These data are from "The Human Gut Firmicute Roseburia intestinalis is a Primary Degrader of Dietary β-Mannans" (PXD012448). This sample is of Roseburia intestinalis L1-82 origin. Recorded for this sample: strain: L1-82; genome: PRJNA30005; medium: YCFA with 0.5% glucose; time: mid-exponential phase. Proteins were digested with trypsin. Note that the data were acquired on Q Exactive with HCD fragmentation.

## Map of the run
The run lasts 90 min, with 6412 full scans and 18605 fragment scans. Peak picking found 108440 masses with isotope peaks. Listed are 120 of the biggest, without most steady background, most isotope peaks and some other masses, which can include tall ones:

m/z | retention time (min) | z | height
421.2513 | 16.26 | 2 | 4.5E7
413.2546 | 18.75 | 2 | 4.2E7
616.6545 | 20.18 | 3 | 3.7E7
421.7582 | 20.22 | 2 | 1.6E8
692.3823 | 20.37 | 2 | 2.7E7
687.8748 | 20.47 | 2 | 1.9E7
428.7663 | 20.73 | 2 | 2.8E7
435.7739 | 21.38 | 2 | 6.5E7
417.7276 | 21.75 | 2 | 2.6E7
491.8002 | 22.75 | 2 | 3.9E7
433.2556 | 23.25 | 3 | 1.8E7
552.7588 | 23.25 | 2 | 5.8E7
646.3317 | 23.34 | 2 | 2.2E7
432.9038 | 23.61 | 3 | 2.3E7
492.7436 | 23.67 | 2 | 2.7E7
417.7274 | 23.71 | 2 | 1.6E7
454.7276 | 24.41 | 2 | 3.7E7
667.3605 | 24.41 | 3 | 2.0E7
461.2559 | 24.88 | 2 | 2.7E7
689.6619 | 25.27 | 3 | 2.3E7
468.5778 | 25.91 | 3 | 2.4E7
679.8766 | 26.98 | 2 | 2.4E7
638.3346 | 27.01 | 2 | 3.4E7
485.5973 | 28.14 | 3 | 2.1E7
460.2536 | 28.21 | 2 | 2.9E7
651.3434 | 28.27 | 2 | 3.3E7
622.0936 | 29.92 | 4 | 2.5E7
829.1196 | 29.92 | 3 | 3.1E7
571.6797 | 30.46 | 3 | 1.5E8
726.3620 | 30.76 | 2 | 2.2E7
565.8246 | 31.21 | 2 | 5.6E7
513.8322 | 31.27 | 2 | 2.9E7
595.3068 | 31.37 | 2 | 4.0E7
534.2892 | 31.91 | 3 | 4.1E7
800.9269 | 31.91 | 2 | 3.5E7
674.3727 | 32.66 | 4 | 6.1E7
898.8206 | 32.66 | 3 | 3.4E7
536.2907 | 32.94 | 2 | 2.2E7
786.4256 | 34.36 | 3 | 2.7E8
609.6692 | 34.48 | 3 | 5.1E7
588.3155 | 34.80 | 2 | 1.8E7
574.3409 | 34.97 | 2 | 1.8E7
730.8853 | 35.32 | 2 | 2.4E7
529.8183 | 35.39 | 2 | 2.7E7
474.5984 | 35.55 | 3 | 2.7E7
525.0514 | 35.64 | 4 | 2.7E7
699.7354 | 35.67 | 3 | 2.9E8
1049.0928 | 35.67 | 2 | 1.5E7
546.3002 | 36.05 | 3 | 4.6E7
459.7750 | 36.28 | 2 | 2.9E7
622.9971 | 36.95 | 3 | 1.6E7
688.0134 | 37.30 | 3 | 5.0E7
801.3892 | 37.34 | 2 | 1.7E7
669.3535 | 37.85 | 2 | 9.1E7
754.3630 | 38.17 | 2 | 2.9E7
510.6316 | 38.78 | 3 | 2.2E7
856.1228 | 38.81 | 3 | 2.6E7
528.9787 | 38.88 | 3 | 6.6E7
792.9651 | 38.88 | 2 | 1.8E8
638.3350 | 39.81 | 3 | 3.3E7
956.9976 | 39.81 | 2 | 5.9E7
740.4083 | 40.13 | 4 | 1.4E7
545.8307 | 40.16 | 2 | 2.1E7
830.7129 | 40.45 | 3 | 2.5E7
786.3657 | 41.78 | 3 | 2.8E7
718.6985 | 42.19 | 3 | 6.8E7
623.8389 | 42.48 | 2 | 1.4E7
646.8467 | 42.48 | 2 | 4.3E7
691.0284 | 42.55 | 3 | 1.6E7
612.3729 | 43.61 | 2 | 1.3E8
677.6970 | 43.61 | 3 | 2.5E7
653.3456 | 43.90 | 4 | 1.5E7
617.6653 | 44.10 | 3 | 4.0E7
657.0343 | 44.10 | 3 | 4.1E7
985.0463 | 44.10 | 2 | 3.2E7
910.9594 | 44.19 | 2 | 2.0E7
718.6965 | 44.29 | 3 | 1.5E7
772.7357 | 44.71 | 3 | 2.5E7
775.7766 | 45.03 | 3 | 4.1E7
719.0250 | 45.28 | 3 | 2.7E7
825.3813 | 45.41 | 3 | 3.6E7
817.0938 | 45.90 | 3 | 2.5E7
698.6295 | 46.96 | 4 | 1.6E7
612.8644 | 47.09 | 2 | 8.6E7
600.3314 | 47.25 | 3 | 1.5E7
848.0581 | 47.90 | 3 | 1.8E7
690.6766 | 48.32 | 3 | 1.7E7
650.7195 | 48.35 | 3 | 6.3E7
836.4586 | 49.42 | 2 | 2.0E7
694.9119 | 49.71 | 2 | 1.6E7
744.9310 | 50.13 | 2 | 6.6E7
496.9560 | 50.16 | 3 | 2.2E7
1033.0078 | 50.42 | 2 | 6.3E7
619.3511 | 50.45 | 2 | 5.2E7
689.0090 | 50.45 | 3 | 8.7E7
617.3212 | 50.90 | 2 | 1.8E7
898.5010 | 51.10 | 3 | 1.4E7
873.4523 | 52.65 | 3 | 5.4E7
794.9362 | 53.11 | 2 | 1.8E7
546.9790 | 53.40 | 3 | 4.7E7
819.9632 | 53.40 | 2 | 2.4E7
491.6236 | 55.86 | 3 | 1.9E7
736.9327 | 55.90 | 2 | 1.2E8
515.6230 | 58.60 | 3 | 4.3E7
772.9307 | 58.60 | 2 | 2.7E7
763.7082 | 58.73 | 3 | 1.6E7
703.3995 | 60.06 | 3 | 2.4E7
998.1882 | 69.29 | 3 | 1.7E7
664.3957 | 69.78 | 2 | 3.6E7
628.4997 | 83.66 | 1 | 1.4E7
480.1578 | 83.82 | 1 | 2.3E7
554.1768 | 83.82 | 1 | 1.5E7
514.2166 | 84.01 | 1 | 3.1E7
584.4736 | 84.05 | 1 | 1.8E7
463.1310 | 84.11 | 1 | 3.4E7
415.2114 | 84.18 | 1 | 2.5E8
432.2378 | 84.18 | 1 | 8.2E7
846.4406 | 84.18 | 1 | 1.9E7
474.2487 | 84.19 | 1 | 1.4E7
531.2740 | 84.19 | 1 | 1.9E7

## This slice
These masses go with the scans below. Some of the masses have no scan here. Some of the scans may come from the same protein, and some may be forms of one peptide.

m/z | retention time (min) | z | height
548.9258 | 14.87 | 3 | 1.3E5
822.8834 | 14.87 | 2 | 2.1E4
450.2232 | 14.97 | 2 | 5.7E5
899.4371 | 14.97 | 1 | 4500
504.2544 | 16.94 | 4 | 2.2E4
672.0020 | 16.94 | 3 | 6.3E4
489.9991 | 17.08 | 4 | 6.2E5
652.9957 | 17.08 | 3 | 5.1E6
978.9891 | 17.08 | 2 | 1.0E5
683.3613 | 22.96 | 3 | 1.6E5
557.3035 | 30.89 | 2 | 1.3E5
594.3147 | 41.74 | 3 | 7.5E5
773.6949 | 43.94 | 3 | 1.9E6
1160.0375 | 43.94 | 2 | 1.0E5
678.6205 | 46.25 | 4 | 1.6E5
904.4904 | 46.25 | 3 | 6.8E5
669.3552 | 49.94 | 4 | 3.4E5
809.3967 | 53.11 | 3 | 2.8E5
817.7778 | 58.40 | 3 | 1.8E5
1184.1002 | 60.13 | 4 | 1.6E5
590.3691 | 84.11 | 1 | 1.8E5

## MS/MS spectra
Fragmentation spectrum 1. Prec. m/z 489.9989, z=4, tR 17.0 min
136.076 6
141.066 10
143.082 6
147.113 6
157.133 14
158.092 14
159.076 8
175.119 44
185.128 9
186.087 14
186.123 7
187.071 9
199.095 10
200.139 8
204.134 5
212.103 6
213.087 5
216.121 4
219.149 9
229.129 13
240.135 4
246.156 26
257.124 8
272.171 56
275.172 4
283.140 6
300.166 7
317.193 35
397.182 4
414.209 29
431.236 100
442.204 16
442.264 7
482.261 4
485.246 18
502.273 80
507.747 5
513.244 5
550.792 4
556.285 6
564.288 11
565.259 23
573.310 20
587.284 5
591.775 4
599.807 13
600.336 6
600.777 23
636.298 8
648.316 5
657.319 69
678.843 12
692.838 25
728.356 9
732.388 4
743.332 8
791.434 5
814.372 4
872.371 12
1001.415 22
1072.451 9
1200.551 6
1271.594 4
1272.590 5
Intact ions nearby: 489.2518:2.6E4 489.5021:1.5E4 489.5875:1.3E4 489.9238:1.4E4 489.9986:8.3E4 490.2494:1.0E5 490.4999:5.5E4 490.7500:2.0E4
Identified fragments: 175.12 [y1+ +R] | 246.16 [y2+ +A] | 317.19 [y3+ +A] | 431.24 [y4+ +N] | 216.12 [y4++] | 502.27 [y5+ +A] | 573.31 [y6+ +A] | 185.13 [b2+ +LA] | 442.26 [b4+ +KE] | 564.29 [b10++] | 599.81 [b11++ +A] | 657.32 [b12++ +D] | 692.84 [b13++ +A] | 728.36 [b14++ +A] | 158.09 [y1-NH3+] | 229.13 [y2-NH3+] | 300.17 [y3-NH3+] | 414.21 [y4-NH3+] | 485.25 [y5-NH3+] | 556.29 [y6-NH3+] | 814.37 [y16-NH3++] | 648.32 [b12-H2O++] | 157.13 [a2+] | 143.08 [internal-AA] | 159.08 [internal-AD-CO] | 186.09 [internal-AN] | 187.07 [internal-AD] | 200.14 [internal-AK] | 257.12 [internal-AAN]
Potential peptides:
#1 LAKEEAEREAADAAANAAR (99%)
From: Gamma-DL-glutamyl hydrolase (pgdS, C7G5B1)

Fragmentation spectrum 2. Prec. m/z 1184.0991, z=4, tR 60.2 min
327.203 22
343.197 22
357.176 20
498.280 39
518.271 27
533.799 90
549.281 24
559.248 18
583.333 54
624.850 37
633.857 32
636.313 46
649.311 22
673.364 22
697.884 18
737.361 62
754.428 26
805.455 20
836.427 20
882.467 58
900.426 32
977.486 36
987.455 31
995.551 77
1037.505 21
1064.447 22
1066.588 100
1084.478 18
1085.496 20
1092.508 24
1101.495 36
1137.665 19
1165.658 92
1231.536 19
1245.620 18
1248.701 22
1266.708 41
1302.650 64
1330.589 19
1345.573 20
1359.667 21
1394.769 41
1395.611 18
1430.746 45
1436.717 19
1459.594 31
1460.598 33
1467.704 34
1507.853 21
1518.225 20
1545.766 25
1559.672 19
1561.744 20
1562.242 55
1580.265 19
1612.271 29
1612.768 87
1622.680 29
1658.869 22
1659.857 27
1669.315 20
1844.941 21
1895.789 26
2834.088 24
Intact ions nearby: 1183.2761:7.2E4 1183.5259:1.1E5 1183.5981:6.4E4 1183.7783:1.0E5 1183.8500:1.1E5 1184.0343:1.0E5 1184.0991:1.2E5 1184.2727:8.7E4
Identified fragments: no assignments
Potential peptides: unknown

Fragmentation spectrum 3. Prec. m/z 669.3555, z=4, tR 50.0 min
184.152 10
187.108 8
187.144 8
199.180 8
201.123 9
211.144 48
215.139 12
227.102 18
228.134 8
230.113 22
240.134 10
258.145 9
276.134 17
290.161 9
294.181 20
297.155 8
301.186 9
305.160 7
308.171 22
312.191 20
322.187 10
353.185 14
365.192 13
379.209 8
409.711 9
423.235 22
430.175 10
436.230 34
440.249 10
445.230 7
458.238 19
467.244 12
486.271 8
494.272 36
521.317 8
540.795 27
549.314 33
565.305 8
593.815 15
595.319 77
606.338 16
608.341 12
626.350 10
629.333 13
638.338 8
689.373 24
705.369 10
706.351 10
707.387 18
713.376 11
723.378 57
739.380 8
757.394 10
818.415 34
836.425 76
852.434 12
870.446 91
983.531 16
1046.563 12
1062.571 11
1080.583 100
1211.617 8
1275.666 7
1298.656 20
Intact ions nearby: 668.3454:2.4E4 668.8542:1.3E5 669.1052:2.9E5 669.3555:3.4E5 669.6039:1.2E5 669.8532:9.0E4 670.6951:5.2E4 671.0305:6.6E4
Identified fragments: no assignments
Potential peptides: unassigned

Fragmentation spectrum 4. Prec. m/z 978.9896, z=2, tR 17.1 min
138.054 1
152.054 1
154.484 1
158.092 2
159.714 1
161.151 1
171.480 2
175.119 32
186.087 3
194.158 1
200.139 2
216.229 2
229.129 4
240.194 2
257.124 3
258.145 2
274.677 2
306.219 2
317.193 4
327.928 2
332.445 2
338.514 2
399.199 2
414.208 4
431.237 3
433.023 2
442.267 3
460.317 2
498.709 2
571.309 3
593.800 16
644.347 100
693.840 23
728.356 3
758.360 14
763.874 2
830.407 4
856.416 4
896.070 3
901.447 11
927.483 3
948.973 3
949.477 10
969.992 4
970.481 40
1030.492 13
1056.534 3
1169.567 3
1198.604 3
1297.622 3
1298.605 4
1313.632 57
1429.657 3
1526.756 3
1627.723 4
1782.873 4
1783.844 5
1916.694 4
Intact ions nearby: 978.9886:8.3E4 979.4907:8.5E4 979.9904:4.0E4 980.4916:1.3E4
The same neutral mass as scan 1, in a different charge state and at about the same time. Shared peaks include that scan's b4+, b14++, y1+, y3+ and y4+.
Identified fragments: 175.12 [y1+ +R] | 317.19 [y3+ +AA] | 431.24 [y4+ +N] | 644.35 [y7+ +AAA] | 830.41 [y9+ +AD] | 901.45 [y10+ +A] | 1030.49 [y11+ +E] | 593.80 [y12++ +R] | 693.84 [y14++ +AE] | 758.36 [y15++ +E] | 442.27 [b4+] | 571.31 [b5+ +E] | 927.48 [b8+ +AER] | 1056.53 [b9+ +E] | 1198.60 [b11+ +AA] | 1313.63 [b12+ +D] | 728.36 [b14++ +AA] | 1526.76 [b15+ +A] | 763.87 [b15++] | 856.42 [b17++ +NA] | 1782.87 [b18+ +A] | 158.09 [y1-NH3+] | 229.13 [y2-NH3+] | 414.21 [y4-NH3+] | 1169.57 [y12-NH3+] | 1297.62 [y13-H2O+] | 1298.61 [y13-NH3+] | 1627.72 [y16-NH3+] | 969.99 [p-H2O++] | 970.48 [p-NH3++] | 186.09 [internal-AN] | 200.14 [internal-AK] | 257.12 [internal-AAN] | 258.15 [internal-KE]
Potential peptides:
#1 LAKEEAEREAADAAANAAR (99%)
From: Gamma-DL-glutamyl hydrolase (pgdS, C7G5B1)

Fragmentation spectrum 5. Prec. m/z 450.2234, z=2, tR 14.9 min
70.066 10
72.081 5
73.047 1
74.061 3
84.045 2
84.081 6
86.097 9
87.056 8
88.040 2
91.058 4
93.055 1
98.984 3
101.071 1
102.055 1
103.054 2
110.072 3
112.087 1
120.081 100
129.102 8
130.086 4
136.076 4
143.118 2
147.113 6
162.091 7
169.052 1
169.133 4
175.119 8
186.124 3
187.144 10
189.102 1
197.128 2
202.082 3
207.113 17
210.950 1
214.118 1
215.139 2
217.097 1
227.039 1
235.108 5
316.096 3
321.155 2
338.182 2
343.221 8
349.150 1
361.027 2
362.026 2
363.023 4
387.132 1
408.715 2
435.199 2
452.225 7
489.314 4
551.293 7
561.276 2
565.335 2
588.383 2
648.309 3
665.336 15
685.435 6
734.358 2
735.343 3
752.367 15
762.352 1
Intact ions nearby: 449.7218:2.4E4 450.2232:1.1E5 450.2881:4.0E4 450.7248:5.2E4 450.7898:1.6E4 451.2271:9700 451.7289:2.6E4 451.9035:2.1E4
Identified fragments: 175.12 [y1+ +R] | 338.18 [y2+ +Y] | 452.23 [y3+ +N] | 551.29 [y4+ +V] | 665.34 [y5+ +N] | 752.37 [y6+ +S] | 235.11 [b2+ +FS] | 349.15 [b3+ +N] | 435.20 [y3-NH3+] | 648.31 [y5-NH3+] | 734.36 [y6-H2O+] | 735.34 [y6-NH3+] | 217.10 [b2-H2O+] | 207.11 [a2+] | 321.16 [a3+] | 186.12 [internal-NV-CO] | 202.08 [internal-SN] | 214.12 [internal-NV] | 72.08 [Imm-V] | 87.06 [Imm-N] | 112.09 [Imm-R-NH3] | 120.08 [Imm-F] | 136.08 [Imm-Y]
Potential peptides:
#1 FSNVNYR (99%)
From: Gamma-DL-glutamyl hydrolase (pgdS, C7G5B1)

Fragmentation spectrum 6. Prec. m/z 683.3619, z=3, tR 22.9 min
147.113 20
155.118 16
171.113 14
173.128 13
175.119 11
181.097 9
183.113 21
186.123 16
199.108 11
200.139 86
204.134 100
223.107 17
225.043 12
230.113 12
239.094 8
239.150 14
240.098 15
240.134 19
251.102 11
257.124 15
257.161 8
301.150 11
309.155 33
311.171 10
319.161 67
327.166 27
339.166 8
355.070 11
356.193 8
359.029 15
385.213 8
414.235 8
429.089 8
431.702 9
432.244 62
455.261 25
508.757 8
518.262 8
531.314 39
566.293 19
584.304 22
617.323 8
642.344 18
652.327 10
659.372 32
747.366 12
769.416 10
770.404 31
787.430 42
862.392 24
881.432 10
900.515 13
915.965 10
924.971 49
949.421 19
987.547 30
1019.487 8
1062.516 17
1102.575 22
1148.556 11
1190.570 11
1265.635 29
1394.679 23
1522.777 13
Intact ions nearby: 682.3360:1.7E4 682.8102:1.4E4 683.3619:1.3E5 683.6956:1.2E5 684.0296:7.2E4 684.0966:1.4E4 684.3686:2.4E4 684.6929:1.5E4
Identified fragments: 147.11 [y1+ +K] | 204.13 [y2+ +G] | 319.16 [y3+ +D] | 432.24 [y4+ +L] | 531.31 [y5+ +V] | 659.37 [y6+ +Q] | 787.43 [y7+ +Q] | 900.52 [y8+ +I] | 987.55 [y9+ +S] | 1102.58 [y10+ +D] | 1265.64 [y11+ +Y] | 1394.68 [y12+ +E] | 1522.78 [y13+ +K] | 924.97 [y16++ +PTQ] | 200.14 [b2+ +AK] | 1148.56 [b10+] | 186.12 [y2-H2O+] | 301.15 [y3-H2O+] | 414.24 [y4-H2O+] | 642.34 [y6-NH3+] | 769.42 [y7-H2O+] | 770.40 [y7-NH3+] | 385.21 [y7-H2O++] | 915.97 [y16-H2O++] | 183.11 [b2-NH3+] | 171.11 [internal-PT-CO] | 181.10 [internal-PT-H2O] | 199.11 [internal-PT] | 230.11 [internal-TQ] | 257.12 [internal-QQ] | 257.16 [internal-QK] | 309.16 [internal-PTQ-H2O] | 327.17 [internal-PTQ] | 356.19 [internal-QQV] | 455.26 [internal-KPTQ] | 584.30 [internal-PTQKE] | 747.37 [internal-PTQKEY]
Potential peptides:
#1 AKPTQKEYDSIQQVLDGK (99%)
From: Cell Wall Hydrolase (sleB_2, C7GA10)

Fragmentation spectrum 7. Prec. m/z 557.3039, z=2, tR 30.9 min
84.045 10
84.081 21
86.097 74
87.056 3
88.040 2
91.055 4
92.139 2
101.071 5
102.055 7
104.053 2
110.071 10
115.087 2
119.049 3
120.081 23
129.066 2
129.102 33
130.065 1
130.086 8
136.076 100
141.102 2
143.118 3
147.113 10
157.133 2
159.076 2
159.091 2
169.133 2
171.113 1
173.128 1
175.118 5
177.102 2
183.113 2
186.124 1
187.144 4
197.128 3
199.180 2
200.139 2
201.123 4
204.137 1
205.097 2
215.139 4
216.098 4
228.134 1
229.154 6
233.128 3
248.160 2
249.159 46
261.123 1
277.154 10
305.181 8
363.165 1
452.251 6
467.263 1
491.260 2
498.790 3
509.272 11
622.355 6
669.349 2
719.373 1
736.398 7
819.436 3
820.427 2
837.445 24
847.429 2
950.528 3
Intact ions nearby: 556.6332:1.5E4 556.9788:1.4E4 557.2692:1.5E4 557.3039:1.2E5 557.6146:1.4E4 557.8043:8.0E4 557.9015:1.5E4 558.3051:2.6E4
Identified fragments: 147.11 [y1+ +K] | 248.16 [y2+ +T] | 305.18 [y3+ +G] | 452.25 [y4+ +F] | 509.27 [y5+ +G] | 622.36 [y6+ +L] | 736.40 [y7+ +N] | 837.45 [y8+ +T] | 950.53 [y9+ +L] | 277.15 [b2+ +YL] | 129.10 [y1-H2O+] | 130.09 [y1-NH3+] | 491.26 [y5-H2O+] | 719.37 [y7-NH3+] | 819.44 [y8-H2O+] | 820.43 [y8-NH3+] | 249.16 [a2+] | 143.12 [internal-LG-CO] | 159.08 [internal-GT] | 171.11 [internal-LG] | 177.10 [internal-GF-CO] | 187.14 [internal-LT-CO] | 197.13 [internal-LT-H2O] | 200.14 [internal-NL-CO] | 205.10 [internal-GF] | 215.14 [internal-LT] | 216.10 [internal-TN] | 228.13 [internal-NL] | 363.17 [internal-GFGT] | 84.08 [Imm-K-NH3] | 86.10 [Imm-L/I] | 87.06 [Imm-N] | 120.08 [Imm-F] | 136.08 [Imm-Y]
Potential peptides:
#1 YLTNLGFGTK (99%)
From: Uncharacterized protein (ROSINTL182_08031, C7GDN0)

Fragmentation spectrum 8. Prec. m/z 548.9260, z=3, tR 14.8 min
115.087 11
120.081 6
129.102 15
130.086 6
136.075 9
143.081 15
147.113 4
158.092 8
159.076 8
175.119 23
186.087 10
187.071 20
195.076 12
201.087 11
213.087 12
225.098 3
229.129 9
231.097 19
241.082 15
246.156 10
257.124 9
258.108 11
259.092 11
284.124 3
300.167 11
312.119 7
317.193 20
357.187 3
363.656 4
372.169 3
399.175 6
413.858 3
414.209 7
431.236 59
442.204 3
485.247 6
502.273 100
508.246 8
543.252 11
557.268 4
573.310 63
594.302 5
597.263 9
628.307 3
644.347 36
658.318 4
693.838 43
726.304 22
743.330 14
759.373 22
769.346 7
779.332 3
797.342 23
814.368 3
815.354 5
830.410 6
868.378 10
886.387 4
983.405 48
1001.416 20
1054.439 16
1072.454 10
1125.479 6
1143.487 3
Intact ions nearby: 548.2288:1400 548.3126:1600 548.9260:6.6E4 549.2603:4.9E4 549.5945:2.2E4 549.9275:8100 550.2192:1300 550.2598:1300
Compared with scan 4, the neutral mass is about 312.21 Da lighter. The peaks in common include that scan's y1+, y3+, y4+, y7+, y9+ and y14++. Shifted by that mass: that scan's b11+ to 886.39 (b8+ here), b12+ to 1001.42 (b9+ here).
Identified fragments: 175.12 [y1+ +R] | 246.16 [y2+ +A] | 317.19 [y3+ +A] | 431.24 [y4+ +N] | 502.27 [y5+ +A] | 573.31 [y6+ +A] | 644.35 [y7+ +A] | 759.37 [y8+ +D] | 830.41 [y9+ +A] | 658.32 [y13++] | 693.84 [y14++ +A] | 259.09 [b2+ +EE] | 815.35 [b7+] | 886.39 [b8+ +A] | 1001.42 [b9+ +D] | 1072.45 [b10+ +A] | 1143.49 [b11+ +A] | 158.09 [y1-NH3+] | 229.13 [y2-NH3+] | 300.17 [y3-NH3+] | 414.21 [y4-NH3+] | 485.25 [y5-NH3+] | 241.08 [b2-H2O+] | 312.12 [b3-H2O+] | 597.26 [b5-H2O+] | 726.30 [b6-H2O+] | 363.66 [b6-H2O++] | 797.34 [b7-H2O+] | 399.18 [b7-H2O++] | 868.38 [b8-H2O+] | 983.41 [b9-H2O+] | 1054.44 [b10-H2O+] | 1125.48 [b11-H2O+] | 231.10 [a2+] | 543.25 [p-NH3+++] | 115.09 [internal-AA-CO] | 143.08 [internal-AA] | 159.08 [internal-AD-CO] | 186.09 [internal-AN] | 187.07 [internal-AD] | 201.09 [internal-EA] | 257.12 [internal-AAN] | 258.11 [internal-AAD] | 357.19 [internal-AER]
Potential peptides:
#1 EEAEREAADAAANAAR (99%)
From: Gamma-DL-glutamyl hydrolase (pgdS, C7G5B1)

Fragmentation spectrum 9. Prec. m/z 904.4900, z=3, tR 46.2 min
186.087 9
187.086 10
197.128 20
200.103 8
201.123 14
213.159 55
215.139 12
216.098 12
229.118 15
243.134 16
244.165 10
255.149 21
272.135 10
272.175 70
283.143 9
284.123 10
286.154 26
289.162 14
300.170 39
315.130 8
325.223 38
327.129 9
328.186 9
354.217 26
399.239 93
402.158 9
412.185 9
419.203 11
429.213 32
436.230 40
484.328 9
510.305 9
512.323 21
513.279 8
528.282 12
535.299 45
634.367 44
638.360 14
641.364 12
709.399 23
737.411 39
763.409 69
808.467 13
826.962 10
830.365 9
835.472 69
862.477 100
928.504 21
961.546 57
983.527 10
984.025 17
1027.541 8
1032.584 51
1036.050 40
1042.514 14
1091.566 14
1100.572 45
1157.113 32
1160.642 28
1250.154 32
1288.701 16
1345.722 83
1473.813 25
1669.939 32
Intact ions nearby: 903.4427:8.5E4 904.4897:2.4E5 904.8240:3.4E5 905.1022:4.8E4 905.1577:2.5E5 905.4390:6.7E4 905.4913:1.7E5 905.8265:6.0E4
Identified fragments: 289.16 [y2+ +NR] | 436.23 [y3+ +F] | 535.30 [y4+ +V] | 634.37 [y5+ +V] | 763.41 [y6+ +E] | 862.48 [y7+ +V] | 961.55 [y8+ +V] | 1032.58 [y9+ +A] | 1160.64 [y10+ +Q] | 1288.70 [y11+ +Q] | 1345.72 [y12+ +G] | 1473.81 [y13+ +K] | 737.41 [y13++] | 1669.94 [y15+ +PV] | 835.47 [y15++] | 928.50 [y17++ +GE] | 1036.05 [y19++ +SQ] | 1100.57 [y20++ +E] | 1157.11 [y21++ +L] | 1250.15 [y22++ +W] | 213.16 [b2+ +IV] | 399.24 [b3+ +W] | 512.32 [b4+ +L] | 641.36 [b5+ +E] | 1042.51 [b9+] | 272.14 [y2-NH3+] | 419.20 [y3-NH3+] | 826.96 [y15-NH3++] | 983.53 [y18-H2O++] | 984.03 [y18-NH3++] | 1027.54 [y19-NH3++] | 1091.57 [y20-H2O++] | 484.33 [a4+] | 186.09 [internal-QG] | 197.13 [internal-PV] | 200.10 [internal-QA] | 201.12 [internal-VE-CO] | 215.14 [internal-LE-CO] | 216.10 [internal-SQ] | 229.12 [internal-VE] | 243.13 [internal-LE] | 272.18 [internal-WL-CO] | 284.12 [internal-GEP] | 286.15 [internal-VW] | 300.17 [internal-WL] | 315.13 [internal-QGE] | 325.22 [internal-PVK] | 328.19 [internal-VVE] | 402.16 [internal-ESQG] | 412.19 [internal-QGEP] | 429.21 [internal-WLE] | 510.31 [internal-PVKGQ] | 528.28 [internal-VWLE] | 638.36 [internal-PVKGQQ]
Potential peptides:
#1 IVWLESQGEPVKGQQAVVEVVFNR (99%)
From: Cell Wall Hydrolase (sleB_2, C7GA10)

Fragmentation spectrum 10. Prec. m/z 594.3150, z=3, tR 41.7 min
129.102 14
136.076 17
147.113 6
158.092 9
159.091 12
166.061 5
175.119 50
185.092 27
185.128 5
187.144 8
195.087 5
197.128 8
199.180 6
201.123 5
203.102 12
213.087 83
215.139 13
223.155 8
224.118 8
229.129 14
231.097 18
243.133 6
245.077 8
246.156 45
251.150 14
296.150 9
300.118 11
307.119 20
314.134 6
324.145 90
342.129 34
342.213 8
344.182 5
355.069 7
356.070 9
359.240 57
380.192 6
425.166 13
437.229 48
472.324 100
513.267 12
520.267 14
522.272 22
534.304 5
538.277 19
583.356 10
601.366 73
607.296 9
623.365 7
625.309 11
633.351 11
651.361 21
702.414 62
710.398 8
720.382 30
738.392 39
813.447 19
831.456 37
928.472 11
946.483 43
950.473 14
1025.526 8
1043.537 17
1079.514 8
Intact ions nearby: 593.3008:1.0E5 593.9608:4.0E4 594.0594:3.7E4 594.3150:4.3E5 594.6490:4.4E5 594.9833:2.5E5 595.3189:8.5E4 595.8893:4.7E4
Identified fragments: 175.12 [y1+ +R] | 246.16 [y2+ +A] | 359.24 [y3+ +L] | 472.32 [y4+ +L] | 601.37 [y5+ +E] | 702.41 [y6+ +T] | 831.46 [y7+ +E] | 946.48 [y8+ +D] | 1043.54 [y9+ +P] | 522.27 [y9++] | 324.15 [b2+ +WH] | 437.23 [b3+ +I] | 538.28 [b4+ +T] | 651.36 [b5+ +L] | 738.39 [b6+ +S] | 950.47 [b8+ +PD] | 1079.51 [b9+ +E] | 158.09 [y1-NH3+] | 229.13 [y2-NH3+] | 342.21 [y3-NH3+] | 583.36 [y5-H2O+] | 813.45 [y7-H2O+] | 928.47 [y8-H2O+] | 1025.53 [y9-H2O+] | 513.27 [y9-H2O++] | 520.27 [b4-H2O+] | 633.35 [b5-H2O+] | 720.38 [b6-H2O+] | 296.15 [a2+] | 623.37 [a5+] | 710.40 [a6+] | 185.09 [internal-SP] | 185.13 [internal-LA] | 187.14 [internal-IT-CO] | 197.13 [internal-IT-H2O] | 201.12 [internal-LS] | 203.10 [internal-ET-CO] | 213.09 [internal-PD] | 215.14 [internal-IT] | 223.16 [internal-HI-CO] | 231.10 [internal-ET] | 243.13 [internal-EL] | 245.08 [internal-DE] | 251.15 [internal-HI] | 300.12 [internal-SPD] | 342.13 [internal-PDE] | 344.18 [internal-TEL] | 159.09 [Imm-W]
Potential peptides:
#1 WHITLSPDETELLAR (99%)
From: Cell Wall Hydrolase (sleB_2, C7GA10)

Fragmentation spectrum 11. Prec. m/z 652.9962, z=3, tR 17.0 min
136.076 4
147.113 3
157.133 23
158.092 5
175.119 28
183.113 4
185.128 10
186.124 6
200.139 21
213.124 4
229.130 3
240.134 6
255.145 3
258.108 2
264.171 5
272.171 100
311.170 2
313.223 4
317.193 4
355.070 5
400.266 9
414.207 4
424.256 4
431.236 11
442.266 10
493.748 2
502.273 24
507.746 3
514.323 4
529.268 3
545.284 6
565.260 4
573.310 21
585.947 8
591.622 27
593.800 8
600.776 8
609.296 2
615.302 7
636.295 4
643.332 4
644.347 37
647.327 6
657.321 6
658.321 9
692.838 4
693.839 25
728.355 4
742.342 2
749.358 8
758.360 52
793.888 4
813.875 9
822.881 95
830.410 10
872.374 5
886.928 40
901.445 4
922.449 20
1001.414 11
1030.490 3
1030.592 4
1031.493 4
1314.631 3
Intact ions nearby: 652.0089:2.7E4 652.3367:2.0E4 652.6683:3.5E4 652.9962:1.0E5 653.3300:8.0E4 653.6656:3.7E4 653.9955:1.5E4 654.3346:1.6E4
The same neutral mass as scan 1, in a different charge state and at about the same time. The peaks in common include that scan's b12++, b13++, b14++, y1+, y3+, y4+, y5+ and y6+.
Identified fragments: 175.12 [y1+ +R] | 317.19 [y3+ +AA] | 431.24 [y4+ +N] | 502.27 [y5+ +A] | 573.31 [y6+ +A] | 644.35 [y7+ +A] | 830.41 [y9+ +AD] | 901.45 [y10+ +A] | 1030.49 [y11+ +E] | 593.80 [y12++ +R] | 658.32 [y13++ +E] | 693.84 [y14++ +A] | 758.36 [y15++ +E] | 822.88 [y16++ +E] | 886.93 [y17++ +K] | 591.62 [y17+++] | 922.45 [y18++ +A] | 615.30 [y18+++] | 185.13 [b2+ +LA] | 313.22 [b3+ +K] | 442.27 [b4+ +E] | 657.32 [b12++] | 692.84 [b13++ +A] | 728.36 [b14++ +A] | 158.09 [y1-NH3+] | 229.13 [y2-NH3+] | 414.21 [y4-NH3+] | 742.34 [y8-NH3+] | 749.36 [y15-H2O++] | 813.88 [y16-H2O++] | 424.26 [b4-H2O+] | 213.12 [b4-NH3++] | 157.13 [a2+] | 200.14 [internal-AK] | 258.11 [internal-AAD] | 1031.49 [y11+ 13C]
Potential peptides:
#1 LAKEEAEREAADAAANAAR (99%)
From: Gamma-DL-glutamyl hydrolase (pgdS, C7G5B1)

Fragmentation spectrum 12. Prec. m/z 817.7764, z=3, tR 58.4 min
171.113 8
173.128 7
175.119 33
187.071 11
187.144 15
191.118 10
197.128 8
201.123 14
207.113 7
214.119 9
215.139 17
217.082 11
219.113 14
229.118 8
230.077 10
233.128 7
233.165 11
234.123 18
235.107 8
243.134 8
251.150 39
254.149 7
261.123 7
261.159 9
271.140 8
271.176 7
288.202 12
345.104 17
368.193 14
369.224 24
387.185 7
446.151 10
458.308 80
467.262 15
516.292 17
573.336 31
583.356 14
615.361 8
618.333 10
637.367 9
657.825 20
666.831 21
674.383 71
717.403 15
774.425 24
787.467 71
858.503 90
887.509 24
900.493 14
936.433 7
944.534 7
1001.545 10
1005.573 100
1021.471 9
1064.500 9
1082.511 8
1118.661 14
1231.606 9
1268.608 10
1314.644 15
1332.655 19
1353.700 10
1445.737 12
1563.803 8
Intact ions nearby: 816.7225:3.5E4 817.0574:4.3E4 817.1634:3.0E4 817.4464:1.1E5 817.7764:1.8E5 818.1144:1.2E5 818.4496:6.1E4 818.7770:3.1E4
Identified fragments: 175.12 [y1+ +R] | 288.20 [y2+ +L] | 458.31 [y4+ +GI] | 573.34 [y5+ +D] | 674.38 [y6+ +T] | 787.47 [y7+ +L] | 858.50 [y8+ +A] | 1005.57 [y9+ +F] | 1118.66 [y10+ +L] | 1563.80 [y15+] | 251.15 [b2+ +IH] | 618.33 [b6+] | 717.40 [b7+ +V] | 774.43 [b8+ +G] | 887.51 [b9+ +I] | 944.53 [b10+ +G] | 1001.55 [b11+ +G] | 1231.61 [b13+ +DD] | 1332.66 [b14+ +T] | 666.83 [b14++] | 1445.74 [b15+ +L] | 271.18 [y2-NH3+] | 1314.64 [b14-H2O+] | 657.83 [b14-H2O++] | 171.11 [internal-GI] | 187.14 [internal-TL-CO] | 191.12 [internal-FA-CO] | 197.13 [internal-TL-H2O] | 214.12 [internal-VN] | 215.14 [internal-TL] | 217.08 [internal-DT] | 219.11 [internal-FA] | 230.08 [internal-GGD] | 233.17 [internal-LF-CO] | 254.15 [internal-PGV] | 261.16 [internal-LF] | 271.14 [internal-GVN] | 345.10 [internal-GGDD] | 368.19 [internal-PGVN] | 387.19 [internal-LTDG] | 467.26 [internal-PGVNV]
Potential peptides:
#1 IHPGVNVGIGGDDTLFALTDGILR isolated at M+1 (99%)
From: Large ribosomal subunit protein bL27 (rpmA, C7G7T1)

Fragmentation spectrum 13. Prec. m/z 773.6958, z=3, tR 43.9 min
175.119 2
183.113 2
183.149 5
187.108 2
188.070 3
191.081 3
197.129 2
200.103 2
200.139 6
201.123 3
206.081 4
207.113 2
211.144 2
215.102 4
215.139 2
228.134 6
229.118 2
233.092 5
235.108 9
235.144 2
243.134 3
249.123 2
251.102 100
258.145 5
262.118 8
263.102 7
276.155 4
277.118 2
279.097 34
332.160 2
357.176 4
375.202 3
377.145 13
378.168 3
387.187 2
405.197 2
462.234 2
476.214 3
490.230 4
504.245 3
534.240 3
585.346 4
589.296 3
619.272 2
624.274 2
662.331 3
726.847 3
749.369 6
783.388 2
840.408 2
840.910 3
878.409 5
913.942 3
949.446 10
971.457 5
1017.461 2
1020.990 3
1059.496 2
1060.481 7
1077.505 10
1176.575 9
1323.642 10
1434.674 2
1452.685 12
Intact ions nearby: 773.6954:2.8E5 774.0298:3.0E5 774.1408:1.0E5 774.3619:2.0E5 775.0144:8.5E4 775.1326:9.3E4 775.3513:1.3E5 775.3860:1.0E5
Identified fragments: 276.16 [y2+ +EK] | 405.20 [y3+ +E] | 534.24 [y4+ +E] | 662.33 [y5+ +K] | 749.37 [y6+ +S] | 878.41 [y7+ +E] | 949.45 [y8+ +A] | 1077.51 [y9+ +Q] | 1176.58 [y10+ +V] | 1323.64 [y11+ +F] | 1452.69 [y12+ +E] | 726.85 [y12++] | 783.39 [y13++ +I] | 840.41 [y14++ +N] | 913.94 [y15++ +F] | 971.46 [y16++ +D] | 1020.99 [y17++ +V] | 279.10 [b2+ +DY] | 378.17 [b3+ +V] | 258.15 [y2-H2O+] | 387.19 [y3-H2O+] | 1059.50 [y9-H2O+] | 1060.48 [y9-NH3+] | 1434.67 [y12-H2O+] | 251.10 [a2+] | 187.11 [internal-VD-CO] | 200.10 [internal-QA] | 200.14 [internal-NI-CO] | 215.10 [internal-VD] | 215.14 [internal-IE-CO] | 228.13 [internal-NI] | 235.11 [internal-DF-CO] | 243.13 [internal-IE] | 249.12 [internal-EF-CO] | 262.12 [internal-FN] | 263.10 [internal-DF] | 277.12 [internal-EF] | 357.18 [internal-NIE] | 375.20 [internal-FNI] | 377.15 [internal-DFN] | 476.21 [internal-VDFN] | 490.23 [internal-DFNI] | 504.25 [internal-FNIE] | 840.91 [y14++ 13C]
Potential peptides:
#1 DYVDFNIEFVQAESKEEEK (99%)
From: Gamma-DL-glutamyl hydrolase (pgdS, C7G5B1)

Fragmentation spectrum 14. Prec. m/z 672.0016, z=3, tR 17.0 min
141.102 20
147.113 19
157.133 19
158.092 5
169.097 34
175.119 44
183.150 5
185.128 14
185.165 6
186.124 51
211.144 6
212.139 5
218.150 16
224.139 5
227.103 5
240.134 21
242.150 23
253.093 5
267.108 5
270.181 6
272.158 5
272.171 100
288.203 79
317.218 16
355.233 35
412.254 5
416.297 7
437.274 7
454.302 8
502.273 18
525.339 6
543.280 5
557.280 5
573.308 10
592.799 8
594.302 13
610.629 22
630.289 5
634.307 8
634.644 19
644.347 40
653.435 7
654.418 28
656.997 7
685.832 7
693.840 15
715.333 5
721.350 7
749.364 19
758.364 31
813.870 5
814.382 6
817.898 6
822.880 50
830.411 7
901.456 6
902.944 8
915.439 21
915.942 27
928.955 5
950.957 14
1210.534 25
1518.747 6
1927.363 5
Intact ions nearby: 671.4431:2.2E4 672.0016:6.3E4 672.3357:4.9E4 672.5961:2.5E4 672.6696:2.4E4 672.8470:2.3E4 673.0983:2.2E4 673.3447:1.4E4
Compared with scan 11, this peptide measures about 57.02 Da heavier. Shared peaks include that scan's y5+, y6+, y7+, y9+, y10+, y14++, y15++ and y16++. Moved by the same mass, divided by the ion's charge: that scan's b12++ to 685.83, b13++ to 721.35, y17++ to 915.44, y17+++ to 610.63, y18++ to 950.96.
Identified fragments: 175.12 [y1+ +R] | 502.27 [y5+] | 573.31 [y6+ +A] | 644.35 [y7+ +A] | 830.41 [y9+ +AD] | 901.46 [y10+ +A] | 693.84 [y14++] | 758.36 [y15++ +E] | 822.88 [y16++ +E] | 915.44 [y17++ +K[Carbamidomethyl]] | 610.63 [y17+++] | 950.96 [y18++ +A] | 634.31 [y18+++] | 185.13 [b2+ +LA] | 557.28 [b9++] | 592.80 [b10++ +A] | 685.83 [b12++ +AD] | 721.35 [b13++ +A] | 158.09 [y1-NH3+] | 813.87 [y16-H2O++] | 157.13 [a2+] | 915.94 [y17++ 13C]
Potential peptides:
#1 LAK[Carbamidomethyl]EEAEREAADAAANAAR (90%)
From: Gamma-DL-glutamyl hydrolase (pgdS, C7G5B1)

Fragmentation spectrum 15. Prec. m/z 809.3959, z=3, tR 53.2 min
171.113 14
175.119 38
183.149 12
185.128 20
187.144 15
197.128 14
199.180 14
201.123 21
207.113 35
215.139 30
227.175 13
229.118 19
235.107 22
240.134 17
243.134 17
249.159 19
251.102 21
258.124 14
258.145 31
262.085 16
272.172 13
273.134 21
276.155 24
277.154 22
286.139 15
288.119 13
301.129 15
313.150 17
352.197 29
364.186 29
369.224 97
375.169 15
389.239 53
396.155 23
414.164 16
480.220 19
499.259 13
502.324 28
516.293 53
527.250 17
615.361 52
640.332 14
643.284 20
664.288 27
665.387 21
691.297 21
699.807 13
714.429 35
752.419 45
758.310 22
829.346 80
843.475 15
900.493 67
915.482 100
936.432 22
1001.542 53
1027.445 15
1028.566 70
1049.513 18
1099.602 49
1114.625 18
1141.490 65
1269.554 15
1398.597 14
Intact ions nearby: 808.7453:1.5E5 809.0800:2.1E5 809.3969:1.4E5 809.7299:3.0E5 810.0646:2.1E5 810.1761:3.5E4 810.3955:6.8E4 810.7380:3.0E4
Identified fragments: 276.16 [y2+ +EK] | 389.24 [y3+ +L] | 502.32 [y4+ +I] | 665.39 [y5+ +Y] | 752.42 [y6+ +S] | 915.48 [y7+ +Y] | 1028.57 [y8+ +I] | 1099.60 [y9+ +A] | 480.22 [b5+] | 643.28 [b6+ +Y] | 758.31 [b7+ +D] | 829.35 [b8+ +A] | 1027.45 [b10+ +PT] | 1141.49 [b11+ +N] | 664.29 [b12++ +W] | 1398.60 [b13+ +A] | 699.81 [b13++] | 258.15 [y2-H2O+] | 691.30 [b13-NH3++] | 286.14 [internal-DGL] | 313.15 [internal-PTN] | 364.19 [internal-IYS] | 396.16 [internal-YSY-H2O] | 414.16 [internal-YSY] | 527.25 [internal-IYSY]
Potential peptides:
#1 GDGLHYDAPTNWAIYSYILEK (99%)
From: Uncharacterized protein (ROSINTL182_08031, C7GDN0)

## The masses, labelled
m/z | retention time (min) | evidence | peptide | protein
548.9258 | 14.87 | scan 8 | EEAEREAADAAANAAR | pgdS
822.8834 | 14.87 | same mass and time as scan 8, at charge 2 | EEAEREAADAAANAAR | pgdS
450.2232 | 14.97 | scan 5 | FSNVNYR | pgdS
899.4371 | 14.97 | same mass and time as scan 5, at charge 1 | FSNVNYR | pgdS
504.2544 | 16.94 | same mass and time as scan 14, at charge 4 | LAK[Carbamidomethyl]EEAEREAADAAANAAR | pgdS
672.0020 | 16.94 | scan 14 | LAK[Carbamidomethyl]EEAEREAADAAANAAR | pgdS
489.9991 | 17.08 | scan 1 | LAKEEAEREAADAAANAAR | pgdS
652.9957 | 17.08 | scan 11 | LAKEEAEREAADAAANAAR | pgdS
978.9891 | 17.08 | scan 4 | LAKEEAEREAADAAANAAR | pgdS
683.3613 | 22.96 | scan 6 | AKPTQKEYDSIQQVLDGK | Cell Wall Hydrolase (C7GA10)
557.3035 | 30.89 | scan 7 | YLTNLGFGTK | Uncharacterized protein (C7GDN0)
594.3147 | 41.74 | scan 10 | WHITLSPDETELLAR | Cell Wall Hydrolase (C7GA10)
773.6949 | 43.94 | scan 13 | DYVDFNIEFVQAESKEEEK | pgdS
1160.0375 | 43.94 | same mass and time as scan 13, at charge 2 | DYVDFNIEFVQAESKEEEK | pgdS
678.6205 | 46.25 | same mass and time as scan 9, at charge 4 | IVWLESQGEPVKGQQAVVEVVFNR | Cell Wall Hydrolase (C7GA10)
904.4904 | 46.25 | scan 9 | IVWLESQGEPVKGQQAVVEVVFNR | Cell Wall Hydrolase (C7GA10)
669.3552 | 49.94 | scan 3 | unknown | -
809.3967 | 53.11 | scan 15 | GDGLHYDAPTNWAIYSYILEK | Uncharacterized protein (C7GDN0)
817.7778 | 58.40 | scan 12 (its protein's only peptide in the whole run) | IHPGVNVGIGGDDTLFALTDGILR isolated at M+1 | rpmA (rests on one peptide)
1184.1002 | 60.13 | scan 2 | unknown | -
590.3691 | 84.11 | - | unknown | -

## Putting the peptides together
- Scans 1, 4, 5, 8, 11, 13 and 14: 4 peptides of Gamma-DL-glutamyl hydrolase (pgdS, C7G5B1). These scans cover residues 222-240, 243-261 and 383-389 of its 398 residues.
- Scans 6, 9 and 10: 3 peptides of Cell Wall Hydrolase (sleB_2, C7GA10). These scans cover residues 134-172 and 203-220 of its 251 residues.
- Scans 7 and 15: 2 peptides of Uncharacterized protein (ROSINTL182_08031, C7GDN0). These scans cover residues 275-305 of its 336 residues.